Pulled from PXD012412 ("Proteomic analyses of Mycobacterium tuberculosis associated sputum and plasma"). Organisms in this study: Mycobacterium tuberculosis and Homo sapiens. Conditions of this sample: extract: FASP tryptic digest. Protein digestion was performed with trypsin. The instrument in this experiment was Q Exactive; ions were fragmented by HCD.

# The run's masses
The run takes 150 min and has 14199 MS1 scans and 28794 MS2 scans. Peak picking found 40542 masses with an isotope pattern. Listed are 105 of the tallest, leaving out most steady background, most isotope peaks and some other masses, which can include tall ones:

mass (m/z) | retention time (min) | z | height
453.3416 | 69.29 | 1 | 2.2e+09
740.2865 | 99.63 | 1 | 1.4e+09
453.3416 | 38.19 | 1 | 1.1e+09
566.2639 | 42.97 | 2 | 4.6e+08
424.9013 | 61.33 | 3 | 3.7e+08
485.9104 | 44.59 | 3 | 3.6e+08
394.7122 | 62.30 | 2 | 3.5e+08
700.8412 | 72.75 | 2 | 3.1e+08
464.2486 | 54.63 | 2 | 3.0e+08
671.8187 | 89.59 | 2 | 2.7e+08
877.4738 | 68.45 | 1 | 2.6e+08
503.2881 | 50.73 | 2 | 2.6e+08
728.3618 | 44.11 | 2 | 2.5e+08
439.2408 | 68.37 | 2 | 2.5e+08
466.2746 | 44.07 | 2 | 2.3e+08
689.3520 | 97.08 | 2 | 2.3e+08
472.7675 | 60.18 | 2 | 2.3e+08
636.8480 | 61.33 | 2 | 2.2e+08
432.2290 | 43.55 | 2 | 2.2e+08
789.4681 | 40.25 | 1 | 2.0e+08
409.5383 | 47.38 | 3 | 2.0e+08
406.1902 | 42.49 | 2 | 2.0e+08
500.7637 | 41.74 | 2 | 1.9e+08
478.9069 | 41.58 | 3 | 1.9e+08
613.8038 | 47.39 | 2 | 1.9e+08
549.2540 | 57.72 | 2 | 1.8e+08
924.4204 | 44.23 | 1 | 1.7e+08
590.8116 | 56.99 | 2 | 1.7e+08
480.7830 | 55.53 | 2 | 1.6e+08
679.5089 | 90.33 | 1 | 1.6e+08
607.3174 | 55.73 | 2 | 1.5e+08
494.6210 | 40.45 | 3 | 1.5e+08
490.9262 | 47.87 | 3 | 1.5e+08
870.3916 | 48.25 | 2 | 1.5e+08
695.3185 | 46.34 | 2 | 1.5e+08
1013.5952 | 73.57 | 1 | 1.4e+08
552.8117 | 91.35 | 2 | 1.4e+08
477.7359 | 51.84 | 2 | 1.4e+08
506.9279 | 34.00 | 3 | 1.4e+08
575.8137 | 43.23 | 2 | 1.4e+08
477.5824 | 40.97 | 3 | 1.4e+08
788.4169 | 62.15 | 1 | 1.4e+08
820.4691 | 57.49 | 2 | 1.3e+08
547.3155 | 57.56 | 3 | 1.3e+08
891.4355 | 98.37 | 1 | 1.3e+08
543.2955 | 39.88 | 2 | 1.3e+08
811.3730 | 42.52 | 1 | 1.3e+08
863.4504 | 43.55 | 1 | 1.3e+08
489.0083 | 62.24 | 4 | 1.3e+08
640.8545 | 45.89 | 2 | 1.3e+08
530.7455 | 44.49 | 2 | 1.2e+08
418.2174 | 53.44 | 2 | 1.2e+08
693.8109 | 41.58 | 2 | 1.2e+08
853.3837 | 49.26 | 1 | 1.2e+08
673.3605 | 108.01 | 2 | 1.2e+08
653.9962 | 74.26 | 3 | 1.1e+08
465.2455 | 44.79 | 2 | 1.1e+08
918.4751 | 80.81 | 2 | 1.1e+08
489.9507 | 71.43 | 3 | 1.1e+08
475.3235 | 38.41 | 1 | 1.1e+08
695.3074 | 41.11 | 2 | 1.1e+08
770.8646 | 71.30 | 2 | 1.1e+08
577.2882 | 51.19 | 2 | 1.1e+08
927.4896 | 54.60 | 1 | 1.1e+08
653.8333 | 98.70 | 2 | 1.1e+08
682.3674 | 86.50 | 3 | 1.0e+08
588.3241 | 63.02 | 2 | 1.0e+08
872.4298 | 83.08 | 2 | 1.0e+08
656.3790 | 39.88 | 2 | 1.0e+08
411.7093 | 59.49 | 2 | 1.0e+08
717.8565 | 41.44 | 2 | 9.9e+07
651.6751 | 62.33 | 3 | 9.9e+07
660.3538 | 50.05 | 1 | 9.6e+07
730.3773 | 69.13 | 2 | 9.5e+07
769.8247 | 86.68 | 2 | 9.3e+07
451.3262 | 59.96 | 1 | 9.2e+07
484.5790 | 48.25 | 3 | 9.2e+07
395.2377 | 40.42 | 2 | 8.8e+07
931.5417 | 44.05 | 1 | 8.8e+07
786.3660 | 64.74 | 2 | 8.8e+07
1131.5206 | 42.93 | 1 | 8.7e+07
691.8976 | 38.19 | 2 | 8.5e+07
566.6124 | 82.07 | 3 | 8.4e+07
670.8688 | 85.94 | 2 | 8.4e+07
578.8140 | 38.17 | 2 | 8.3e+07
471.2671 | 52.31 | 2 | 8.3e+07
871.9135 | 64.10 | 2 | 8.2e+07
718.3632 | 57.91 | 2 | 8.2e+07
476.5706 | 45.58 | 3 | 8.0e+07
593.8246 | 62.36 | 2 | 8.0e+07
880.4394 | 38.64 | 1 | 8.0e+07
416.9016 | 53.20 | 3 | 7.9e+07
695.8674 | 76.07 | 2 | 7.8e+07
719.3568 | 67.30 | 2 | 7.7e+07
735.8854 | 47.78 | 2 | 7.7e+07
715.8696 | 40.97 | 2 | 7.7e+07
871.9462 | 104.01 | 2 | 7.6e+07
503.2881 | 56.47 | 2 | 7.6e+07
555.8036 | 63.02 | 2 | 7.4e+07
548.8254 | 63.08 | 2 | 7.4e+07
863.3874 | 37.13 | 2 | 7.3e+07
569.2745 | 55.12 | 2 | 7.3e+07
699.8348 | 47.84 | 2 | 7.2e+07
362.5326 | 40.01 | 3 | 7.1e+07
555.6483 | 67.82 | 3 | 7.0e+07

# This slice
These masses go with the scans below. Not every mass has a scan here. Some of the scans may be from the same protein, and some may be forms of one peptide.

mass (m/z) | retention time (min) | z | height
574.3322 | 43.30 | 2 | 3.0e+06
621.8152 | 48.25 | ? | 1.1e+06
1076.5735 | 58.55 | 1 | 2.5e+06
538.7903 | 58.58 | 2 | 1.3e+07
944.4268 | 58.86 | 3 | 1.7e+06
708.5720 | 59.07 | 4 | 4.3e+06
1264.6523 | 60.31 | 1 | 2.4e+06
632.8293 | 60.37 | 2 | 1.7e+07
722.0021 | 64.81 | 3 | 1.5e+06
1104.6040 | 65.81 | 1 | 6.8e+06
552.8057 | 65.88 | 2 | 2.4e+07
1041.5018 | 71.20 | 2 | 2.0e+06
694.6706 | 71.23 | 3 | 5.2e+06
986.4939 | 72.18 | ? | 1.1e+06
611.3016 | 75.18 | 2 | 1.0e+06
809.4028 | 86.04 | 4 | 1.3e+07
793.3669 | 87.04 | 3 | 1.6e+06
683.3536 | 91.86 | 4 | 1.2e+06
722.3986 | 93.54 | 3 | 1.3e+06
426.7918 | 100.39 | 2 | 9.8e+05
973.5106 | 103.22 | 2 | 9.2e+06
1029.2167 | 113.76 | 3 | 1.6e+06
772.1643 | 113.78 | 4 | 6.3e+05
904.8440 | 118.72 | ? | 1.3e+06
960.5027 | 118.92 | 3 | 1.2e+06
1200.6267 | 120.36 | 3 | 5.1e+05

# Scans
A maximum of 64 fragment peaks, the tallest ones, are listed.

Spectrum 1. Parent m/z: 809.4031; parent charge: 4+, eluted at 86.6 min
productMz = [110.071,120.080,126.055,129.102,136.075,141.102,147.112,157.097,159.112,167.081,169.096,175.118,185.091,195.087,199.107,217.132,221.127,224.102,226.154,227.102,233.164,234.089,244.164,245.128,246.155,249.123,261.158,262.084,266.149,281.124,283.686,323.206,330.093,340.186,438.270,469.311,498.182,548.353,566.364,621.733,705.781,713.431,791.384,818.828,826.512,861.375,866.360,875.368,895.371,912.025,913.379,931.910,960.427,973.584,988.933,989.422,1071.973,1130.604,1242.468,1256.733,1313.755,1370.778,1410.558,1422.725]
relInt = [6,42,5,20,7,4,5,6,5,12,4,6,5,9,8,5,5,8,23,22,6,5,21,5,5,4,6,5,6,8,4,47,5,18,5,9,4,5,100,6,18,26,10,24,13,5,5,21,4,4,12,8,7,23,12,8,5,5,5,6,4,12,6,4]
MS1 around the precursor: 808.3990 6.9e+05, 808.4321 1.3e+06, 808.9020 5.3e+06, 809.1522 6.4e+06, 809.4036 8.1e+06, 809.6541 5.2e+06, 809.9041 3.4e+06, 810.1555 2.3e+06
Labelled peaks: y1 +K = 147.112 | y2 +P = 244.164 | y4 +PK = 469.311 | y5 +P = 566.364 | y5++ = 283.686 | y6 +F = 713.431 | y7 +L = 826.512 | y8 +F = 973.584 | y11 +PSV = 1256.733 | y12 +G = 1313.755 | y13 +G = 1370.778 | y17++ = 912.025 | b2 +SC[+71.0371] = 262.084 | y1-H2O = 129.102 | y2-H2O = 226.154 | a2 = 234.089 | internal PAP = 266.149 | internal PPK = 323.206 | internal PEL = 340.186 | imm. H = 110.071 | imm. F = 120.080
Proposed sequence: SC[+71.0371]DKTHTCPPCPAPELLGGPSVFLFPPKPK
ID confidence: weak, 40%

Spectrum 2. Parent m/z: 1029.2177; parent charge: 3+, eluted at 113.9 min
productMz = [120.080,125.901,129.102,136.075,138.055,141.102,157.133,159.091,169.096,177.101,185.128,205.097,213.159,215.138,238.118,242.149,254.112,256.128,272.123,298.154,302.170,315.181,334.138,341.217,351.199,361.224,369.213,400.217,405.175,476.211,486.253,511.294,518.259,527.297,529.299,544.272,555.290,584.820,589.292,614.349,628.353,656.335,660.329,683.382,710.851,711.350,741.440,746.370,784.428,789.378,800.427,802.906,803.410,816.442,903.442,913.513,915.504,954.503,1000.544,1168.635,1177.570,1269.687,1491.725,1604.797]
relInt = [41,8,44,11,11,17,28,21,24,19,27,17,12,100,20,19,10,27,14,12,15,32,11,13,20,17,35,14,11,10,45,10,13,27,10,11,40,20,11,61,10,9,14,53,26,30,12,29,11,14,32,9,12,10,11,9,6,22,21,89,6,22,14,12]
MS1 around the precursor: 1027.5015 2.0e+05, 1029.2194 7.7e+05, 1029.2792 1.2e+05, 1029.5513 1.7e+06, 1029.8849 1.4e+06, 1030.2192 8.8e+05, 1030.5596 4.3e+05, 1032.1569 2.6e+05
Labelled peaks: y2 +PV = 215.138 | y3 +S = 302.170 | y5 +PS = 486.253 | y6 +K = 614.349 | y7 +W = 800.427 | y8 +L = 913.513 | y9 +S = 1000.544 | y11 +PA = 1168.635 | y11++ = 584.820 | y12 +T = 1269.687 | b2 +AL = 185.128 | b3 +G = 242.149 | b5 +FE = 518.259 | b6 +A = 589.292 | b7 +A = 660.329 | b8 +E = 789.378 | b12 = 1177.570 | b14++ +KD = 710.851 | b15 +A = 1491.725 | b15++ = 746.370 | b16 +L = 1604.797 | b16++ = 802.906 | a2 = 157.133 | internal PA-CO = 141.102 | internal PA = 169.096 | internal GF-CO = 177.101 | internal GF = 205.097 | internal LV = 213.159 | internal PAS-H2O = 238.118 | internal EAA-H2O = 254.112 | internal PAS = 256.128 | internal EAA = 272.123 | internal WK = 315.181 | internal GFE = 334.138 | internal PASL = 369.213 | internal KPSS = 400.217 | internal GFEA = 405.175 | internal PASLW = 555.290 | internal PASLWK = 683.382 | imm. F = 120.080 | imm. W = 159.091 | b14++ isotope = 711.350 | b16++ isotope = 803.410
Proposed sequence: ALGFEAAESSLTKDALVLTPASLWKPSSPV
ID confidence: very strong, 99%

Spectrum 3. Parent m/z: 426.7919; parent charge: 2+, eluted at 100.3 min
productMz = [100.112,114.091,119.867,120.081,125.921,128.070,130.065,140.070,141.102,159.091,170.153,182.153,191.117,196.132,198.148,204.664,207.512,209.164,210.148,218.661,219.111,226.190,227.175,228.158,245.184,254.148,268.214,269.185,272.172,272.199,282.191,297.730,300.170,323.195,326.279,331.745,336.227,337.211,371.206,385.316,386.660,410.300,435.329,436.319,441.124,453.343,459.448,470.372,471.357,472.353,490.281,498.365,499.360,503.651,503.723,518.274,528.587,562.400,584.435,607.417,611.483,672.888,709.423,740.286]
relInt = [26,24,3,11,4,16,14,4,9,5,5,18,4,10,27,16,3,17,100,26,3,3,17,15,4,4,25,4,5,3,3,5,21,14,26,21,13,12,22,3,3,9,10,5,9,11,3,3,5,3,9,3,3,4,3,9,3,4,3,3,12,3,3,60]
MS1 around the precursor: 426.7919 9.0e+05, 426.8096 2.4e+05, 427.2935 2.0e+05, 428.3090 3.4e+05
Labelled peaks: no assignments
Proposed sequence: no reliable match

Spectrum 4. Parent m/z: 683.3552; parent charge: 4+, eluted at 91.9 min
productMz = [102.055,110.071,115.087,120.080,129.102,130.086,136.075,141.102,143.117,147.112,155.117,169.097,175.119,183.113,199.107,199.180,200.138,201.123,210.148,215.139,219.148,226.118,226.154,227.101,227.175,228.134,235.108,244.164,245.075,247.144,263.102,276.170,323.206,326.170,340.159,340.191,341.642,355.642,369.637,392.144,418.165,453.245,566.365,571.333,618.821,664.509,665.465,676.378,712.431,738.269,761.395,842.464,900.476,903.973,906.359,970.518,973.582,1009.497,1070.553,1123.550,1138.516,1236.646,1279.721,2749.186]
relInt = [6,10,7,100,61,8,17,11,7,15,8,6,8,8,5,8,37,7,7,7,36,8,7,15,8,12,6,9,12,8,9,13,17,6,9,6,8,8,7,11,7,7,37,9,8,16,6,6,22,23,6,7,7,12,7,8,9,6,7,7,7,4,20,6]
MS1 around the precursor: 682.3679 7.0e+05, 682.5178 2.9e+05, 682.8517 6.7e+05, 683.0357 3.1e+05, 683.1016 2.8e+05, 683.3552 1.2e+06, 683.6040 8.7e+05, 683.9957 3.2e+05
Labelled peaks: y1 +K = 147.112 | y2 +P = 244.164 | y5 +PPK = 566.365 | y8 +FLF = 973.582 | b3 +THT = 340.159 | b20++ = 1009.497 | y1-H2O = 129.102 | y1-NH3 = 130.086 | y2-H2O = 226.154 | y10-H2O++ = 571.333 | internal LGG = 228.134 | internal PPK = 323.206 | imm. E = 102.055 | imm. H = 110.071 | imm. F = 120.080
Proposed sequence: THTCPPCPAPELLGGPSVFLFPPKPK
ID confidence: weak, 60%

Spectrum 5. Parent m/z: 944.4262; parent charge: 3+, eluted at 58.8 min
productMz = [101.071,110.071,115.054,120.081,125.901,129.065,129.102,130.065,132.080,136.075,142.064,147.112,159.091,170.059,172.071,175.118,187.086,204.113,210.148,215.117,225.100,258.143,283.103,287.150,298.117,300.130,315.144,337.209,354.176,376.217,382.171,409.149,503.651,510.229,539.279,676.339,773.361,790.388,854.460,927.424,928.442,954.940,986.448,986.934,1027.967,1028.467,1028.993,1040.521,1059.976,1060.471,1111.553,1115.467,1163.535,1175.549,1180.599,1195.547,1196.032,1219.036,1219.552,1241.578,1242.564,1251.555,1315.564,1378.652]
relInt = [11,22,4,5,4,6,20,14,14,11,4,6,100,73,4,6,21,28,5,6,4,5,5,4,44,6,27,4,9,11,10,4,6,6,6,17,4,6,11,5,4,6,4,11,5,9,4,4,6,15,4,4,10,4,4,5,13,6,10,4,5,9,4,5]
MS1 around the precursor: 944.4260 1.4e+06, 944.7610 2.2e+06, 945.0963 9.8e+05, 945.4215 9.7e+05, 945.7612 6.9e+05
Labelled peaks: y1 +K = 147.112 | y3 +TQ = 376.217 | y4 +Y = 539.279 | y5 +H = 676.339 | y6 +N = 790.388 | y8 +LH = 1040.521 | y9 +A = 1111.553 | y16++ = 986.448 | y17++ +F = 1059.976 | b2 +WQ = 315.144 | y1-H2O = 129.102 | y2-NH3 = 258.143 | y6-NH3 = 773.361 | b2-NH3 = 298.117 | a2 = 287.150 | internal GN = 172.071 | internal QGN = 300.130 | imm. Q = 101.071 | imm. H = 110.071 | imm. F = 120.081 | imm. Y = 136.075 | imm. W = 159.091
Proposed sequence: WQQGNVFSC[+71.0371]SVM[+15.9949]HEALHNHYTQK
ID confidence: very weak, 35%

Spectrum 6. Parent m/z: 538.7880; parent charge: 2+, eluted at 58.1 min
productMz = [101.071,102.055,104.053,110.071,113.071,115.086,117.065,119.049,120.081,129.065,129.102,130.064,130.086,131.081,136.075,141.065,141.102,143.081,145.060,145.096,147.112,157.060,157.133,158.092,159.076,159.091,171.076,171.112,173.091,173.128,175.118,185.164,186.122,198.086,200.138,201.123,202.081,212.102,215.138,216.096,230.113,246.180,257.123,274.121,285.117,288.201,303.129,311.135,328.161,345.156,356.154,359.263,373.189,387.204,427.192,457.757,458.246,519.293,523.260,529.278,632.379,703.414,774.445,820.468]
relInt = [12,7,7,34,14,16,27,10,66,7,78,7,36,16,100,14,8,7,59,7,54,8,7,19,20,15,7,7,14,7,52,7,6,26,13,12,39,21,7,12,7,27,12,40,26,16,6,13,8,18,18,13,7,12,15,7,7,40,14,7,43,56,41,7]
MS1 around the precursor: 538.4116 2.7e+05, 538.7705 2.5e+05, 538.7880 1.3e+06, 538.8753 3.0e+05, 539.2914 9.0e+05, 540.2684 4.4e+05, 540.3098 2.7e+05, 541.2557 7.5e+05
Labelled peaks: y1 +K = 147.112 | y2 +V = 246.180 | y3 +L = 359.263 | y5 +GC = 519.293 | y6 +L = 632.379 | y7 +A = 703.414 | y8 +A = 774.445 | b2 +SG = 145.060 | b3 +G = 202.081 | b4 +T = 303.129 | y1-H2O = 129.102 | y1-NH3 = 130.086 | y10-H2O++ = 457.757 | y10-NH3++ = 458.246 | b4-H2O = 285.117 | b5-H2O = 356.154 | b6-H2O = 427.192 | a2 = 117.065 | internal GGT-H2O = 198.086 | internal GTA-H2O = 212.102 | internal GGT = 216.096 | internal GTA = 230.113 | internal LGC = 274.121 | internal ALGC = 345.156 | internal GCLV = 373.189 | internal LGCL = 387.204
Proposed sequence: SGGTAALGCLVK
ID confidence: very strong, 99%

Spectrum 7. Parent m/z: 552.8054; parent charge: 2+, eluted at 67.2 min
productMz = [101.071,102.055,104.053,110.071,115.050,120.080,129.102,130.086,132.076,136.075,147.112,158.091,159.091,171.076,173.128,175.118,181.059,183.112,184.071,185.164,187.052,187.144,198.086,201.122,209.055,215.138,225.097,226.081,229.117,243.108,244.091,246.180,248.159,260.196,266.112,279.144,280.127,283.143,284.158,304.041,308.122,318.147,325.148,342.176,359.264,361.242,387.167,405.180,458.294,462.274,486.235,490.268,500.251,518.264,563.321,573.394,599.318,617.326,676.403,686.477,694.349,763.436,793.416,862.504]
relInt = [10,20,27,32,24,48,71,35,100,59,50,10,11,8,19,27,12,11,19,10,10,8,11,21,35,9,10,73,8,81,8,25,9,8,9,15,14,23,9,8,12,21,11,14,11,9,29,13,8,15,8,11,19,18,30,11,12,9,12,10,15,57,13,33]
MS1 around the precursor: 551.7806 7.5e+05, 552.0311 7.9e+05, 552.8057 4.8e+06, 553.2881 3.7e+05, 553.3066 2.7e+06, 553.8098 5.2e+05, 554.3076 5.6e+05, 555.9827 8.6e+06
Labelled peaks: y1 +K = 147.112 | y2 +V = 246.180 | y3 +L = 359.264 | y4 +C = 462.274 | y5 +T = 563.321 | y6 +L = 676.403 | y7 +S = 763.436 | y8 +V = 862.504 | b2 +NQ = 243.108 | b3 +V = 342.176 | y1-H2O = 129.102 | y1-NH3 = 130.086 | b2-H2O = 225.097 | b2-NH3 = 226.081 | b3-NH3 = 325.148 | internal LTC = 318.147 | internal SLTC = 405.180 | imm. Q = 101.071
Proposed sequence: NQVSLTCLVK
ID confidence: very strong, 99%

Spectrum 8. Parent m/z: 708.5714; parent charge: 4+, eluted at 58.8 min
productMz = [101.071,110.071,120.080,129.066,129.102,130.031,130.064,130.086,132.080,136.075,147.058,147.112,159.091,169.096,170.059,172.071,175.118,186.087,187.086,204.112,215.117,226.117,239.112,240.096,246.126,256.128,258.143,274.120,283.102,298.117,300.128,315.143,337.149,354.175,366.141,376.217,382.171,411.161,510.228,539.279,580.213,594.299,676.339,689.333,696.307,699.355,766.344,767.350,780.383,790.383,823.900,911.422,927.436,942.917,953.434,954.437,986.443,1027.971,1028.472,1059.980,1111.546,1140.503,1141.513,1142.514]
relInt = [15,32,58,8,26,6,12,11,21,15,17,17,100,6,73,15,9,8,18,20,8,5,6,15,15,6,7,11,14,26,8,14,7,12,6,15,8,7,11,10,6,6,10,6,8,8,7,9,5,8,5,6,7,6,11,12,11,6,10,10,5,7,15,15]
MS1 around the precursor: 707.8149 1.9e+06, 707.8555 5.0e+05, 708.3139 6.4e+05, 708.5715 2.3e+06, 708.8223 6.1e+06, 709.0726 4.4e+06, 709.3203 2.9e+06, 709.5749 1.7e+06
Labelled peaks: y1 +K = 147.112 | y3 +TQ = 376.217 | y4 +Y = 539.279 | y5 +H = 676.339 | y5+++ = 226.117 | y6 +N = 790.383 | y7 +H = 927.436 | y9 +AL = 1111.546 | y11++ +HE = 689.333 | y15++ = 942.917 | y16++ +S = 986.443 | y17++ +F = 1059.980 | b2 +WQ = 315.143 | y1-H2O = 129.102 | y1-NH3 = 130.086 | y2-NH3 = 258.143 | y16-CH4SO++ = 954.437 | y17-CH4SO++ = 1027.971 | b2-NH3 = 298.117 | b6-NH3 = 696.307 | internal GN = 172.071 | internal QG = 186.087 | internal QGN = 300.128 | imm. Q = 101.071 | imm. H = 110.071 | imm. F = 120.080 | imm. Y = 136.075 | imm. W = 159.091 | y17-CH4SO++ isotope = 1028.472
Proposed sequence: WQQGNVFSC[+71.0371]SVM[+15.9949]HEALHNHYTQK
ID confidence: moderate, 70%

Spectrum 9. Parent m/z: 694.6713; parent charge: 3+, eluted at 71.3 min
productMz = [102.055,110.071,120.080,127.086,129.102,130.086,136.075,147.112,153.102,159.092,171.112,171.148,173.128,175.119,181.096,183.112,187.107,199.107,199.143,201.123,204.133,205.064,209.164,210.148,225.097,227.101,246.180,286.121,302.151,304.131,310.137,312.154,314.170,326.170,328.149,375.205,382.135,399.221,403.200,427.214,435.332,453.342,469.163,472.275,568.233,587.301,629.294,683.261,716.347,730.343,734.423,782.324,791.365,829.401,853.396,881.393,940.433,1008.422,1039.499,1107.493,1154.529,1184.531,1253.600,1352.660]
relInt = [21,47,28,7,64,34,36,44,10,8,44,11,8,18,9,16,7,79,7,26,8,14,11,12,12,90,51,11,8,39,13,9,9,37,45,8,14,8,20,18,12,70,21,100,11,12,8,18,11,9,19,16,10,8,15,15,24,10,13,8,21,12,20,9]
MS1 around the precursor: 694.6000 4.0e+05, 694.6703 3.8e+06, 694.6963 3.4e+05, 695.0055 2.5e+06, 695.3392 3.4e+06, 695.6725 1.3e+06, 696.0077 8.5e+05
Labelled peaks: y1 +K = 147.112 | y2 +V = 246.180 | y4 +PE = 472.275 | y5 +D = 587.301 | y6 +E = 716.347 | y7 +H = 853.396 | y8 +S = 940.433 | y9 +V = 1039.499 | y10 +D = 1154.529 | y11 +V = 1253.600 | y12 +V = 1352.660 | b2 +TP = 199.107 | b3 +E = 328.149 | b4 +V = 427.214 | b7 +TCV = 730.343 | b8 +V = 829.401 | y1-H2O = 129.102 | y1-NH3 = 130.086 | b2-H2O = 181.096 | b3-H2O = 310.137 | a2 = 171.112 | a4 = 399.221 | internal VV-CO = 171.148 | internal VT-CO = 173.128 | internal VT-H2O = 183.112 | internal VS = 187.107 | internal VV = 199.143 | internal VT = 201.123 | internal TC = 205.064 | internal SH = 225.097 | internal PE = 227.101 | internal VTC-H2O = 286.121 | internal CVV = 302.151 | internal VTC = 304.131 | internal VVD = 314.170 | internal PEV = 326.170 | internal HED = 382.135 | internal VTCV = 403.200 | internal SHED = 469.163 | internal PEVTCV = 629.294 | imm. E = 102.055 | imm. H = 110.071
Proposed sequence: TPEVTCVVVDVSHEDPEVK
ID confidence: very strong, 99%

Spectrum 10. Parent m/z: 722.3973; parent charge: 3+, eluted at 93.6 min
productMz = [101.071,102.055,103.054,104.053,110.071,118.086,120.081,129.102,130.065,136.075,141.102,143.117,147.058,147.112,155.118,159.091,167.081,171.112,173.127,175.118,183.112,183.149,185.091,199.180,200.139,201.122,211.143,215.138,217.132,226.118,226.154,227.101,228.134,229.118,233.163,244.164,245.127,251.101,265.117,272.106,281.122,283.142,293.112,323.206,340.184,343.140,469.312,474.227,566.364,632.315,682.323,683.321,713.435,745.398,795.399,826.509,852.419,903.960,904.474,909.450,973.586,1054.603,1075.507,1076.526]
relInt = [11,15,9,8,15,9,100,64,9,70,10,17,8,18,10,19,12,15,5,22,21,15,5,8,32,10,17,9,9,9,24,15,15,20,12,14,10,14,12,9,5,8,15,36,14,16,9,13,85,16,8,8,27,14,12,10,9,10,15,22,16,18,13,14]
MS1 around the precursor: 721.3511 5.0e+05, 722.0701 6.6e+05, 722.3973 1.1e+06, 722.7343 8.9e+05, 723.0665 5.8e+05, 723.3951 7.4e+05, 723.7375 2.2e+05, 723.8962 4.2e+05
Labelled peaks: y1 +K = 147.112 | y2 +P = 244.164 | y4 +PK = 469.312 | y5 +P = 566.364 | y6 +F = 713.435 | y7 +L = 826.509 | y8 +F = 973.586 | b2 +C[+71.0371]P = 272.106 | b3 +A = 343.140 | b6 +PEL = 682.323 | b7 +L = 795.399 | b8 +G = 852.419 | b9 +G = 909.450 | y1-H2O = 129.102 | y2-H2O = 226.154 | b11-H2O = 1075.507 | a1 = 147.058 | internal LGG = 228.134 | internal PPK = 323.206 | internal PEL = 340.184 | imm. E = 102.055 | imm. F = 120.081
Proposed sequence: C[+71.0371]PAPELLGGPSVFLFPPKPK
ID confidence: moderate, 70%

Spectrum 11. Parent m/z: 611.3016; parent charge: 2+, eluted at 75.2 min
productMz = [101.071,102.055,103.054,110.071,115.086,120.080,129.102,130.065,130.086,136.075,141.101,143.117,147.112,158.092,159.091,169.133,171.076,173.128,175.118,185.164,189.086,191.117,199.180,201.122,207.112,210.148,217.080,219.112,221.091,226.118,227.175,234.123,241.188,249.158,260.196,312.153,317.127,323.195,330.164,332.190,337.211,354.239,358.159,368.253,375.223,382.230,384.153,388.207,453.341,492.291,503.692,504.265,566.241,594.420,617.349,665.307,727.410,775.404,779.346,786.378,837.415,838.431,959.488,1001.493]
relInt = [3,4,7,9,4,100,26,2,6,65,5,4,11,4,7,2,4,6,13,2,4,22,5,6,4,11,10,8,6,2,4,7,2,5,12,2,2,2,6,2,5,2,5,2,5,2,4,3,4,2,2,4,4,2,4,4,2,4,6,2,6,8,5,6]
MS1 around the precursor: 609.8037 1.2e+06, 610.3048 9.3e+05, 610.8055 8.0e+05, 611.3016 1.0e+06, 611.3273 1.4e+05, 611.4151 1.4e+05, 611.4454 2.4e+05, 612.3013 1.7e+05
Labelled peaks: y1 +K = 147.112 | y3 +NA = 332.190 | y5 +CM = 566.241 | y6 +V = 665.307 | y7 +N = 779.346 | b2 +TD = 217.080 | b3 +L = 330.164 | y1-H2O = 129.102 | y1-NH3 = 130.086 | y2-NH3 = 201.122 | b3-H2O = 312.153 | a2 = 189.086
Proposed sequence: TDLLNVCMNAK
ID confidence: strong, 90%

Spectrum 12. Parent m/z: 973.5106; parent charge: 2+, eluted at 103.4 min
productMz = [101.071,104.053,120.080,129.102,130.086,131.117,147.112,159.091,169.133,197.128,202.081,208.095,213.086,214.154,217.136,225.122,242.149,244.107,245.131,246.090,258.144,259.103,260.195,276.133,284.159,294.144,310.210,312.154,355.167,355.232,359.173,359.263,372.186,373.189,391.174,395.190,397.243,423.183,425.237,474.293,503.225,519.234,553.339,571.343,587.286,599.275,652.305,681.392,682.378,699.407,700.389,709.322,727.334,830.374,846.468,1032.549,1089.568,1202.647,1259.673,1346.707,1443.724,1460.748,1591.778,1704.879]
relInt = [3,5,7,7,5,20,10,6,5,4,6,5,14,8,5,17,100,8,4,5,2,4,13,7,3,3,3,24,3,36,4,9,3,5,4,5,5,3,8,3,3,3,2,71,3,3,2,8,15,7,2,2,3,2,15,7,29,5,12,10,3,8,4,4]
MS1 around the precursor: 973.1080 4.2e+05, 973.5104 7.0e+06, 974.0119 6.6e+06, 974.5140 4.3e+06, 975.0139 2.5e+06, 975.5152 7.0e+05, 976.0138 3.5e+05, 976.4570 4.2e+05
Labelled peaks: y1 +K = 147.112 | y2 +L = 260.195 | y3 +V = 359.263 | y4 +D = 474.293 | y5 +P = 571.343 | y6 +Q = 699.407 | y7 +F = 846.468 | y8 +W = 1032.549 | y9 +G = 1089.568 | y10 +I = 1202.647 | y11 +G = 1259.673 | y12 +S = 1346.707 | y13 +N = 1460.748 | y14 +M = 1591.778 | y15 +L = 1704.879 | b2 +IQ = 242.149 | b3 +L = 355.232 | y1-H2O = 129.102 | y1-NH3 = 130.086 | y6-H2O = 681.392 | y6-NH3 = 682.378 | y13-NH3 = 1443.724 | b2-NH3 = 225.122 | b7-NH3 = 727.334 | a2 = 214.154 | internal NS = 202.081 | internal PD = 213.086 | internal LM-CO = 217.136 | internal GW = 244.107 | internal LM = 245.131 | internal MN = 246.090 | internal SGI = 258.144 | internal NSG = 259.103 | internal FQ = 276.133 | internal PDV = 312.154 | internal LMN = 359.173 | internal NSGI = 372.186 | internal QLM = 373.189 | internal GWF = 391.174 | internal PDVL = 425.237 | internal GWFQ = 519.234 | imm. Q = 101.071 | imm. M = 104.053 | imm. F = 120.080 | imm. W = 159.091
Proposed sequence: IQLMNSGIGWFQPDVLK
ID confidence: very strong, 99%

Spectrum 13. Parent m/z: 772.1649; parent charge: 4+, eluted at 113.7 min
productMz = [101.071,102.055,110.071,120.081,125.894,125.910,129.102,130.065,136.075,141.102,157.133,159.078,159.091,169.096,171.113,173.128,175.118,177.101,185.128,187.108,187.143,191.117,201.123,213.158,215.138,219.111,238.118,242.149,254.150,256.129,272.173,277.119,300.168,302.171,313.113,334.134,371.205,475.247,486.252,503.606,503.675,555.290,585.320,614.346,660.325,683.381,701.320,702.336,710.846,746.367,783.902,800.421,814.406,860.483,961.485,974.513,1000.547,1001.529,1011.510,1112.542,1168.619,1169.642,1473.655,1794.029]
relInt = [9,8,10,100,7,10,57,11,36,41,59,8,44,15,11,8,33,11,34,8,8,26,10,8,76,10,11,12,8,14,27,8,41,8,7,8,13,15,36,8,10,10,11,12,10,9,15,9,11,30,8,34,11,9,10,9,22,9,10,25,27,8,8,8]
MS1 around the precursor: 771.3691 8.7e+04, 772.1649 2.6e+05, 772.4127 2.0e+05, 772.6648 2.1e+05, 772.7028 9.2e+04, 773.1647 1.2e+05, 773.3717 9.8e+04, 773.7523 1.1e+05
Same neutral mass as scan 2, at another charge and at about the same time. The peaks in common include that scan's b15++, y2, y3, y5, y6, y7, y9 and y11.
Labelled peaks: y2 +PV = 215.138 | y3 +S = 302.171 | y5 +PS = 486.252 | y6 +K = 614.346 | y7 +W = 800.421 | y9 +SL = 1000.547 | y11 +PA = 1168.619 | b2 +AL = 185.128 | b3 +G = 242.149 | b7 = 660.325 | b14++ = 710.846 | b15++ +A = 746.367 | y13-NH3++ = 683.381 | b4-H2O = 371.205 | b14-NH3++ = 702.336 | a2 = 157.133 | internal PA-CO = 141.102 | internal PA = 169.096 | internal LG = 171.113 | internal SL-CO = 173.128 | internal SL = 201.123 | internal LV = 213.158 | internal PAS-H2O = 238.118 | internal PAS = 256.129 | internal LW-CO = 272.173 | internal FE = 277.119 | internal LW = 300.168 | internal PASLW = 555.290 | imm. E = 102.055 | imm. F = 120.081 | imm. W = 159.091
Proposed sequence: ALGFEAAESSLTKDALVLTPASLWKPSSPV
ID confidence: strong, 90%

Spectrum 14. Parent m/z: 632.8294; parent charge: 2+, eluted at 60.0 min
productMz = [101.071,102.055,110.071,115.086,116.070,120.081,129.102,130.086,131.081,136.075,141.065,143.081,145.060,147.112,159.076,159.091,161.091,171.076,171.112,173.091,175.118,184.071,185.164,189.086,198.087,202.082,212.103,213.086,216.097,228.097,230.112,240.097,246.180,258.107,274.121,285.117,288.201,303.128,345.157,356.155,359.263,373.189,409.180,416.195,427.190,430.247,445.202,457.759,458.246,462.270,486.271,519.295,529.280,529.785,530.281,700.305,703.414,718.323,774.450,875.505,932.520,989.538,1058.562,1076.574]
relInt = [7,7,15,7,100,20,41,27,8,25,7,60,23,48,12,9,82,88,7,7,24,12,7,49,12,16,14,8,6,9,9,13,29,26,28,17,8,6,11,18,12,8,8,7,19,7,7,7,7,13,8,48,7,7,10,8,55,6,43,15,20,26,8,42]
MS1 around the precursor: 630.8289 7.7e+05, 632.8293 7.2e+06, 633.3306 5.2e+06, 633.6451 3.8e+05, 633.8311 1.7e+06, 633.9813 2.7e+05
Relative to scan 6, this peptide measures about 188.08 Da heavier. The peaks in common include scan 6's y1, y2, y3, y5, y7 and y8.
Labelled peaks: y1 +K = 147.112 | y2 +V = 246.180 | y3 +L = 359.263 | y4 +C = 462.270 | y5 +G = 519.295 | y7 +AL = 703.414 | y8 +A = 774.450 | y9 +T = 875.505 | y10 +G = 932.520 | y11 +G = 989.538 | y12 +S = 1076.574 | b2 +ST = 189.086 | y1-H2O = 129.102 | y1-NH3 = 130.086 | y10-H2O++ = 457.759 | y10-NH3++ = 458.246 | y11-H2O++ = 486.271 | y12-H2O = 1058.562 | y12-H2O++ = 529.785 | y12-NH3++ = 530.281 | b2-H2O = 171.076 | b3-H2O = 258.107 | a2 = 161.091 | internal AA-CO = 115.086 | internal GT-CO = 131.081 | internal GT-H2O = 141.065 | internal AA = 143.081 | internal SG = 145.060 | internal GT = 159.076 | internal LG = 171.112 | internal TA = 173.091 | internal SGG-H2O = 184.071 | internal GGT-H2O = 198.087 | internal SGG = 202.082 | internal GTA-H2O = 212.103 | internal GGT = 216.097 | internal GTA = 230.112 | internal LGC = 274.121 | internal TSGG = 303.128 | internal ALGC = 345.157 | internal GCLV = 373.189
Proposed sequence: STSGGTAALGCLVK
ID confidence: very strong, 99%

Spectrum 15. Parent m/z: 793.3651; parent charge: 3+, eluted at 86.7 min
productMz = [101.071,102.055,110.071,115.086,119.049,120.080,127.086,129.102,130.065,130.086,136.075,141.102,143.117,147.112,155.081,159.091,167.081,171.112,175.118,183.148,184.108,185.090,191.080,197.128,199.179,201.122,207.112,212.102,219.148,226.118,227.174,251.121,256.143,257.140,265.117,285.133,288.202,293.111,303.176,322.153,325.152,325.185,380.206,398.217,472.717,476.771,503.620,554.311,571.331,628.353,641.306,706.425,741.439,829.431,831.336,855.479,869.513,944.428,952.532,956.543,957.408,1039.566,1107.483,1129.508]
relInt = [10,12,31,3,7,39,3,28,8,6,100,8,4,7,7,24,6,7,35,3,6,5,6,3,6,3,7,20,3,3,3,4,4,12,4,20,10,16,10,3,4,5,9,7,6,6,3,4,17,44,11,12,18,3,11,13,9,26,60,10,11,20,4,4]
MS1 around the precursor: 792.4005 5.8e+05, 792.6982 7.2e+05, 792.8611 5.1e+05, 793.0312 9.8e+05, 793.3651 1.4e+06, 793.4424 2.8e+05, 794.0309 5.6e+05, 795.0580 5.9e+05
Labelled peaks: y1 +R = 175.118 | y2 +I = 288.202 | y4 +PW = 571.331 | y5 +G = 628.353 | y6 +L = 741.439 | y7 +N = 855.479 | y8 +P = 952.532 | y8++ = 476.771 | y9 +S = 1039.566 | b2 +HF = 285.133 | b3 +I = 398.217 | b5 +QD = 641.306 | b7 +SC = 831.336 | b8 +L = 944.428 | b8++ = 472.717 | b9 +Y = 1107.483 | y4-NH3 = 554.311 | b3-H2O = 380.206 | a2 = 257.140 | internal GP-CO = 127.086 | internal LG-CO = 143.117 | internal GP = 155.081 | internal SP-H2O = 167.081 | internal LG = 171.112 | internal PN-CO = 184.108 | internal SP = 185.090 | internal PN = 212.102 | internal YE-CO = 265.117 | internal YE = 293.111 | internal PNL = 325.185 | imm. Q = 101.071 | imm. E = 102.055 | imm. H = 110.071 | imm. F = 120.080 | imm. Y = 136.075 | imm. W = 159.091
Proposed sequence: HFIQDSCLYECSPNLGPWIR
ID confidence: strong, 90%

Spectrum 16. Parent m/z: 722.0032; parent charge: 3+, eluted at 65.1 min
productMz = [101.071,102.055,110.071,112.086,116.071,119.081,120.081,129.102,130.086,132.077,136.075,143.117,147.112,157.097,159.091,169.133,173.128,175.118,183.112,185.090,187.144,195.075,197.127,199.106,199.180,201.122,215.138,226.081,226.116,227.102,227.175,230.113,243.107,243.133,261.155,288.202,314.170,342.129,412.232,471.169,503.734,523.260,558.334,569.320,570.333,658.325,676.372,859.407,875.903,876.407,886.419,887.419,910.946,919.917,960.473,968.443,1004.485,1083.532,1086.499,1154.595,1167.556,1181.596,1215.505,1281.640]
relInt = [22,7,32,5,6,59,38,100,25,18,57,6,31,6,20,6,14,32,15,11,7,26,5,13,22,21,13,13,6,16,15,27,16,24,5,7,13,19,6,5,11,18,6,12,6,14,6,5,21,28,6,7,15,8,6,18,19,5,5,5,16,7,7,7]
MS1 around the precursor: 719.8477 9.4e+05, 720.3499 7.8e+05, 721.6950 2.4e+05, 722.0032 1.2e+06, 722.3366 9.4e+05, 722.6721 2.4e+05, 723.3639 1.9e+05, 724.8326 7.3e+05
Labelled peaks: y1 +K = 147.112 | y4 +PWK = 558.334 | y8 = 1004.485 | y9 +Y = 1167.556 | y14++ = 875.903 | b2 +TQ = 230.113 | y1-H2O = 129.102 | y1-NH3 = 130.086 | internal PED = 342.129 | internal PWK = 412.232 | internal PEDE = 471.169 | imm. Q = 101.071 | imm. E = 102.055 | imm. Y = 136.075 | imm. W = 159.091 | y14++ isotope = 876.407
Proposed sequence: TQPSPEDELYGQC[+71.0371]SPWKK
ID confidence: very weak, 30%

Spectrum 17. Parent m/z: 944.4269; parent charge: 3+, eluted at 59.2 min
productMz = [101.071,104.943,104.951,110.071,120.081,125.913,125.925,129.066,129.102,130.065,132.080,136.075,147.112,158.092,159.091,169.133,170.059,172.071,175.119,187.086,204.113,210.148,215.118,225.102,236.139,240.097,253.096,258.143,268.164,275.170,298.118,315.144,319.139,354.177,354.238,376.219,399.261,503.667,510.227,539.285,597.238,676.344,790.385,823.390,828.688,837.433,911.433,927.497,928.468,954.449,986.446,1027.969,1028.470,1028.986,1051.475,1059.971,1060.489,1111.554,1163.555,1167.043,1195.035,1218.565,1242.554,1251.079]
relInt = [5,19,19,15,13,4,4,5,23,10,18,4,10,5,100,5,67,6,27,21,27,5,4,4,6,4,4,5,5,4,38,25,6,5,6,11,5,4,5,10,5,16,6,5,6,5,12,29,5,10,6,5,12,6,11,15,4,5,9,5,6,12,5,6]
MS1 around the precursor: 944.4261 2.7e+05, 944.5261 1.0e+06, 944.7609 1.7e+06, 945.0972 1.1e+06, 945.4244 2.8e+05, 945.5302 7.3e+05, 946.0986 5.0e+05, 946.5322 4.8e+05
Labelled peaks: y1 +K = 147.112 | y2 +Q = 275.170 | y3 +T = 376.219 | y4 +Y = 539.285 | y5 +H = 676.344 | y6 +N = 790.385 | y9 +ALH = 1111.554 | y16++ = 986.446 | y17++ +F = 1059.971 | y20++ +GNV = 1195.035 | b2 +WQ = 315.144 | y1-H2O = 129.102 | y2-NH3 = 258.143 | y17-CH4SO++ = 1027.969 | y17-NH3++ = 1051.475 | b2-NH3 = 298.118 | b5-NH3 = 597.238 | imm. Q = 101.071 | imm. H = 110.071 | imm. F = 120.081 | imm. Y = 136.075 | imm. W = 159.091 | y17-CH4SO++ isotope = 1028.470
Proposed sequence: WQQGNVFSC[+71.0371]SVM[+15.9949]HEALHNHYTQK
ID confidence: moderate, 65%

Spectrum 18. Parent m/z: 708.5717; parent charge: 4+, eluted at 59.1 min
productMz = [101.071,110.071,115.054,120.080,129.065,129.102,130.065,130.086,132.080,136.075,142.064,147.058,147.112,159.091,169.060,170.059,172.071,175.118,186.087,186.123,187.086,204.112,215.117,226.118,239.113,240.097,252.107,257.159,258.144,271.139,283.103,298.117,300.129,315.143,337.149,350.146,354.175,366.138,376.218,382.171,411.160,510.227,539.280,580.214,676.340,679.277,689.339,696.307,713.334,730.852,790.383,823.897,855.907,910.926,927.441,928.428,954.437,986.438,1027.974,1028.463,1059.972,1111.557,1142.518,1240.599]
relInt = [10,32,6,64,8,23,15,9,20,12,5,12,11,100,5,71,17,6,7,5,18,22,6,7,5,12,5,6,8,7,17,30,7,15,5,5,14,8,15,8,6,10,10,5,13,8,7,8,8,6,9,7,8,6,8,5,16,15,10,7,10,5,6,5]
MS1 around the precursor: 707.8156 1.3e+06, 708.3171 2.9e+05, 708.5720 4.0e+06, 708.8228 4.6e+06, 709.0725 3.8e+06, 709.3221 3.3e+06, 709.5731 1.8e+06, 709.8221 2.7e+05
Labelled peaks: y17++ = 986.438 | y18++ +F = 1059.972 | b2 +WQ = 315.143 | b6 = 713.334 | b2-NH3 = 298.117 | b6-NH3 = 696.307 | internal GNV = 271.139 | internal QGN = 300.129 | imm. Q = 101.071 | imm. H = 110.071 | imm. F = 120.080 | imm. Y = 136.075 | imm. W = 159.091
Proposed sequence: WQQGNVFSCSVMHEALHNHYTQKS
ID confidence: weak, 60%

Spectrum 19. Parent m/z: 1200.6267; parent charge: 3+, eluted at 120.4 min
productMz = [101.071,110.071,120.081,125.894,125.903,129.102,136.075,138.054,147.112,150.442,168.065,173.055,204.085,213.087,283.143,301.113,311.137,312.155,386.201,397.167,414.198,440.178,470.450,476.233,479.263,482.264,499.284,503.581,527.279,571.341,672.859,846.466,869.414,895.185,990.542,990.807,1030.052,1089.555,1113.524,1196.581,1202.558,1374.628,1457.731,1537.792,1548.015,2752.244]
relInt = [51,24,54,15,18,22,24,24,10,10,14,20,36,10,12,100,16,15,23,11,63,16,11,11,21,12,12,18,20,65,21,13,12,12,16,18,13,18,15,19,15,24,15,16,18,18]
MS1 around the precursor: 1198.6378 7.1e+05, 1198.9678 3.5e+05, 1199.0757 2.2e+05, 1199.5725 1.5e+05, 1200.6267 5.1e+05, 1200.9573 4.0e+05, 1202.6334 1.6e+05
Labelled peaks: y1 +K = 147.112 | y5 = 571.341 | y7 +FQ = 846.466 | b2 +GD = 173.055 | b3 +Q = 301.113 | b4 +L = 414.198 | b5 +I = 527.279 | y1-H2O = 129.102 | b4-NH3 = 397.167 | a4 = 386.201 | a5 = 499.284 | internal PDV = 312.155 | imm. Q = 101.071 | imm. F = 120.081
Proposed sequence: GDQLILNLNNISSDRIQLMNSGIGWFQPDVLK selected as M+1
ID confidence: moderate, 80%
Not ruled out: GDQLILNLNNISSDRIQLMN[+0.9840]SGIGWFQPDVLK [very weak, 5%]
A deamidated peptide is hard to tell from a heavier isotope of the unmodified one.

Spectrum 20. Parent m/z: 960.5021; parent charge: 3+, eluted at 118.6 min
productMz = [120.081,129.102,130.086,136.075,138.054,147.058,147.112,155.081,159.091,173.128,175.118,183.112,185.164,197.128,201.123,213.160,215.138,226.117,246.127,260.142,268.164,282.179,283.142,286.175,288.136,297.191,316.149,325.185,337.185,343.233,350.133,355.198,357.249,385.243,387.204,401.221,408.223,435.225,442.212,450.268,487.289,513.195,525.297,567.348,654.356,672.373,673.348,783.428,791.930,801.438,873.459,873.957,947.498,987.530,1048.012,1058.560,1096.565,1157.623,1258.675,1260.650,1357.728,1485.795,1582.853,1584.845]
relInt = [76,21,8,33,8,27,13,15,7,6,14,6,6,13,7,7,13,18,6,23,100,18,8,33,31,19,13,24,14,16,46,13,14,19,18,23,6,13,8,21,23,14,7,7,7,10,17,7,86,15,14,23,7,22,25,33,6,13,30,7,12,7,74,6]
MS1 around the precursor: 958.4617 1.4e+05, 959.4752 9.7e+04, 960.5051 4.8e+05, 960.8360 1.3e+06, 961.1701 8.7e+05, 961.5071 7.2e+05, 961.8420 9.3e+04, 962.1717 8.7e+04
Labelled peaks: y1 +K = 147.112 | y3 +PV = 343.233 | y5 +GS = 487.289 | y7 +AD = 673.348 | y8 +K = 801.438 | y8++ = 401.221 | y10 +AW = 1058.560 | y11 +V = 1157.623 | y12 +T = 1258.675 | y13 +V = 1357.728 | y15 +GA = 1485.795 | y16 +P = 1582.853 | y16++ = 791.930 | y17++ +Y = 873.459 | y20++ +SDF = 1048.012 | b3 +ATL = 286.175 | b4 +V = 385.243 | b6 +C[+71.0371]L = 672.373 | y1-H2O = 129.102 | y1-NH3 = 130.086 | y8-H2O = 783.428 | b2-H2O = 155.081 | b3-H2O = 268.164 | b6-H2O = 654.356 | a4 = 357.249 | internal IS-CO = 173.128 | internal IS-H2O = 183.112 | internal LV-CO = 185.164 | internal PV = 197.128 | internal IS = 201.123 | internal LV = 213.160 | internal TL = 215.138 | internal PGA = 226.117 | internal C[+71.0371]L-CO = 260.142 | internal C[+71.0371]L = 288.136 | internal ISD = 316.149 | internal PGAV = 325.185 | internal SDF = 350.133 | internal LVC[+71.0371] = 387.204 | internal SDFY = 513.195 | internal PGAVTV = 525.297 | imm. F = 120.081 | imm. Y = 136.075 | imm. W = 159.091 | y17++ isotope = 873.957
Proposed sequence: ATLVC[+71.0371]LISDFYPGAVTVAWKADGSPVK
ID confidence: moderate, 75%

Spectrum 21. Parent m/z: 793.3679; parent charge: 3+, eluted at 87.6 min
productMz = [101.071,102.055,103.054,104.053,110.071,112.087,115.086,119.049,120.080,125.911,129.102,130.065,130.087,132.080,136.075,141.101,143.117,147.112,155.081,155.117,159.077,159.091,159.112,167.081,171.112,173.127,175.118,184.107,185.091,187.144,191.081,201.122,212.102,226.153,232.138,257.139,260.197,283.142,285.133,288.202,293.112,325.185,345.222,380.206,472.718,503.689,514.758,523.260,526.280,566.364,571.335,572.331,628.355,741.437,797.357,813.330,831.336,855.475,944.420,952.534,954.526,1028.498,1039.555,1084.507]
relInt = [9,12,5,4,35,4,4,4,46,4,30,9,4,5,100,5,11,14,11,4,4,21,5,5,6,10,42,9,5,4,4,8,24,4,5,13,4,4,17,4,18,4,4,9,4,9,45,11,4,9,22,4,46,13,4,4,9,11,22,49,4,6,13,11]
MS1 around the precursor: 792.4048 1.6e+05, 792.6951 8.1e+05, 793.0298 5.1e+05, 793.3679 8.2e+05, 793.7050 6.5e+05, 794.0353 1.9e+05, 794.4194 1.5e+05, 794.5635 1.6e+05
Same precursor as scan 15. Shared peaks include scan 15's y1, y2, y4, y5, y6, y7, y8 and y9.
Labelled peaks: y1 +R = 175.118 | y2 +I = 288.202 | y4 +PW = 571.335 | y5 +G = 628.355 | y6 +L = 741.437 | y7 +N = 855.475 | y8 +P = 952.534 | y9 +S = 1039.555 | b2 +HF = 285.133 | b4 +IQ = 526.280 | b7 +DSC = 831.336 | b8 +L = 944.420 | b8++ = 472.718 | b3-H2O = 380.206 | b7-H2O = 813.330 | a2 = 257.139 | internal LG-CO = 143.117 | internal GP = 155.081 | internal SP-H2O = 167.081 | internal LG = 171.112 | internal PN-CO = 184.107 | internal SP = 185.091 | internal PN = 212.102 | internal YE = 293.112 | internal PNL = 325.185 | imm. Q = 101.071 | imm. E = 102.055 | imm. H = 110.071 | imm. R-NH3 = 112.087 | imm. F = 120.080 | imm. Y = 136.075 | imm. W = 159.091
Proposed sequence: HFIQDSCLYECSPNLGPWIR
ID confidence: very strong, 99%

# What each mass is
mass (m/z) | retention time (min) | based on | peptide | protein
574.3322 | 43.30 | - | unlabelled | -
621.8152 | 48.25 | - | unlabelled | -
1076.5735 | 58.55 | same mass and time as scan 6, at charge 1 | SGGTAALGCLVK | Immunoglobulin gamma-1 heavy chain (P0DOX5) (or a close relative)
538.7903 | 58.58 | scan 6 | SGGTAALGCLVK | Immunoglobulin gamma-1 heavy chain (P0DOX5) (or a close relative)
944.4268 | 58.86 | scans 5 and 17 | WQQGNVFSC[+71.0371]SVM[+15.9949]HEALHNHYTQK (uncertain) | Immunoglobulin gamma-1 heavy chain (P0DOX5) (or a close relative), if the peptide is right
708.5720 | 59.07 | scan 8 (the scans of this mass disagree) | WQQGNVFSC[+71.0371]SVM[+15.9949]HEALHNHYTQK (uncertain) | Immunoglobulin gamma-1 heavy chain (P0DOX5) (or a close relative), if the peptide is right
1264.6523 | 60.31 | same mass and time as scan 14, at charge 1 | STSGGTAALGCLVK | Immunoglobulin gamma-1 heavy chain (P0DOX5) (or a close relative)
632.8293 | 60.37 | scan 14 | STSGGTAALGCLVK | Immunoglobulin gamma-1 heavy chain (P0DOX5) (or a close relative)
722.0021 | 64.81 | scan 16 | TQPSPEDELYGQC[+71.0371]SPWKK (only a guess) | FOLR3, if the peptide is right
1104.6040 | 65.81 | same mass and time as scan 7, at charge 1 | NQVSLTCLVK | Immunoglobulin gamma-1 heavy chain (P0DOX5) (or a close relative)
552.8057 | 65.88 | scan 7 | NQVSLTCLVK | Immunoglobulin gamma-1 heavy chain (P0DOX5) (or a close relative)
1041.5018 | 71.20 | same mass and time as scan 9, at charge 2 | TPEVTCVVVDVSHEDPEVK | Immunoglobulin gamma-1 heavy chain (P0DOX5) (or a close relative)
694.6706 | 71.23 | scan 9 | TPEVTCVVVDVSHEDPEVK | Immunoglobulin gamma-1 heavy chain (P0DOX5) (or a close relative)
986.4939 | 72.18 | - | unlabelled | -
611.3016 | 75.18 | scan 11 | TDLLNVCMNAK | FOLR3
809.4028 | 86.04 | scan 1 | SC[+71.0371]DKTHTCPPCPAPELLGGPSVFLFPPKPK (only a guess) | Immunoglobulin gamma-1 heavy chain (P0DOX5) (or a close relative), if the peptide is right
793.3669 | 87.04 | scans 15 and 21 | HFIQDSCLYECSPNLGPWIR | FOLR3
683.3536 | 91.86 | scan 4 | THTCPPCPAPELLGGPSVFLFPPKPK (uncertain) | Immunoglobulin gamma-1 heavy chain (P0DOX5) (or a close relative), if the peptide is right
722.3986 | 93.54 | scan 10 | C[+71.0371]PAPELLGGPSVFLFPPKPK (uncertain) | Immunoglobulin gamma-1 heavy chain (P0DOX5) (or a close relative), if the peptide is right
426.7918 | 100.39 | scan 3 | unlabelled | -
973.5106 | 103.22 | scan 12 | IQLMNSGIGWFQPDVLK | BPIFB1
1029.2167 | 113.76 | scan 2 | ALGFEAAESSLTKDALVLTPASLWKPSSPV | BPIFB1
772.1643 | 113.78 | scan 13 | ALGFEAAESSLTKDALVLTPASLWKPSSPV | BPIFB1
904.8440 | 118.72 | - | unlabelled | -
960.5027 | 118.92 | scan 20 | ATLVC[+71.0371]LISDFYPGAVTVAWKADGSPVK (uncertain) | Immunoglobulin lambda-1 light chain (P0DOX8) (or a close relative), if the peptide is right
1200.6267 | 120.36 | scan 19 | GDQLILNLNNISSDRIQLMNSGIGWFQPDVLK selected as M+1 (uncertain) | BPIFB1

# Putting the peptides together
- Scans 2, 12, 13 and 19: 3 peptides of BPI fold-containing family B member 1 (BPIFB1, Q8TDL5). These scans cover residues 392-423 and 453-482 of its 484 residues.
- Scans 6, 7, 9 and 14: 4 peptides of Immunoglobulin gamma-1 heavy chain (P0DOX5). These scans cover residues 136-149, 258-276 and 363-372 of its 449 residues. Each could also come from a close relative. Scans 1, 4, 5, 8, 10, 17 and 18 may belong here too.
- Scans 11, 15 and 21: 2 peptides of Folate receptor gamma (FOLR3, P41439). These scans cover residues 31-41 and 99-118 of its 245 residues. Scan 16 may belong here too.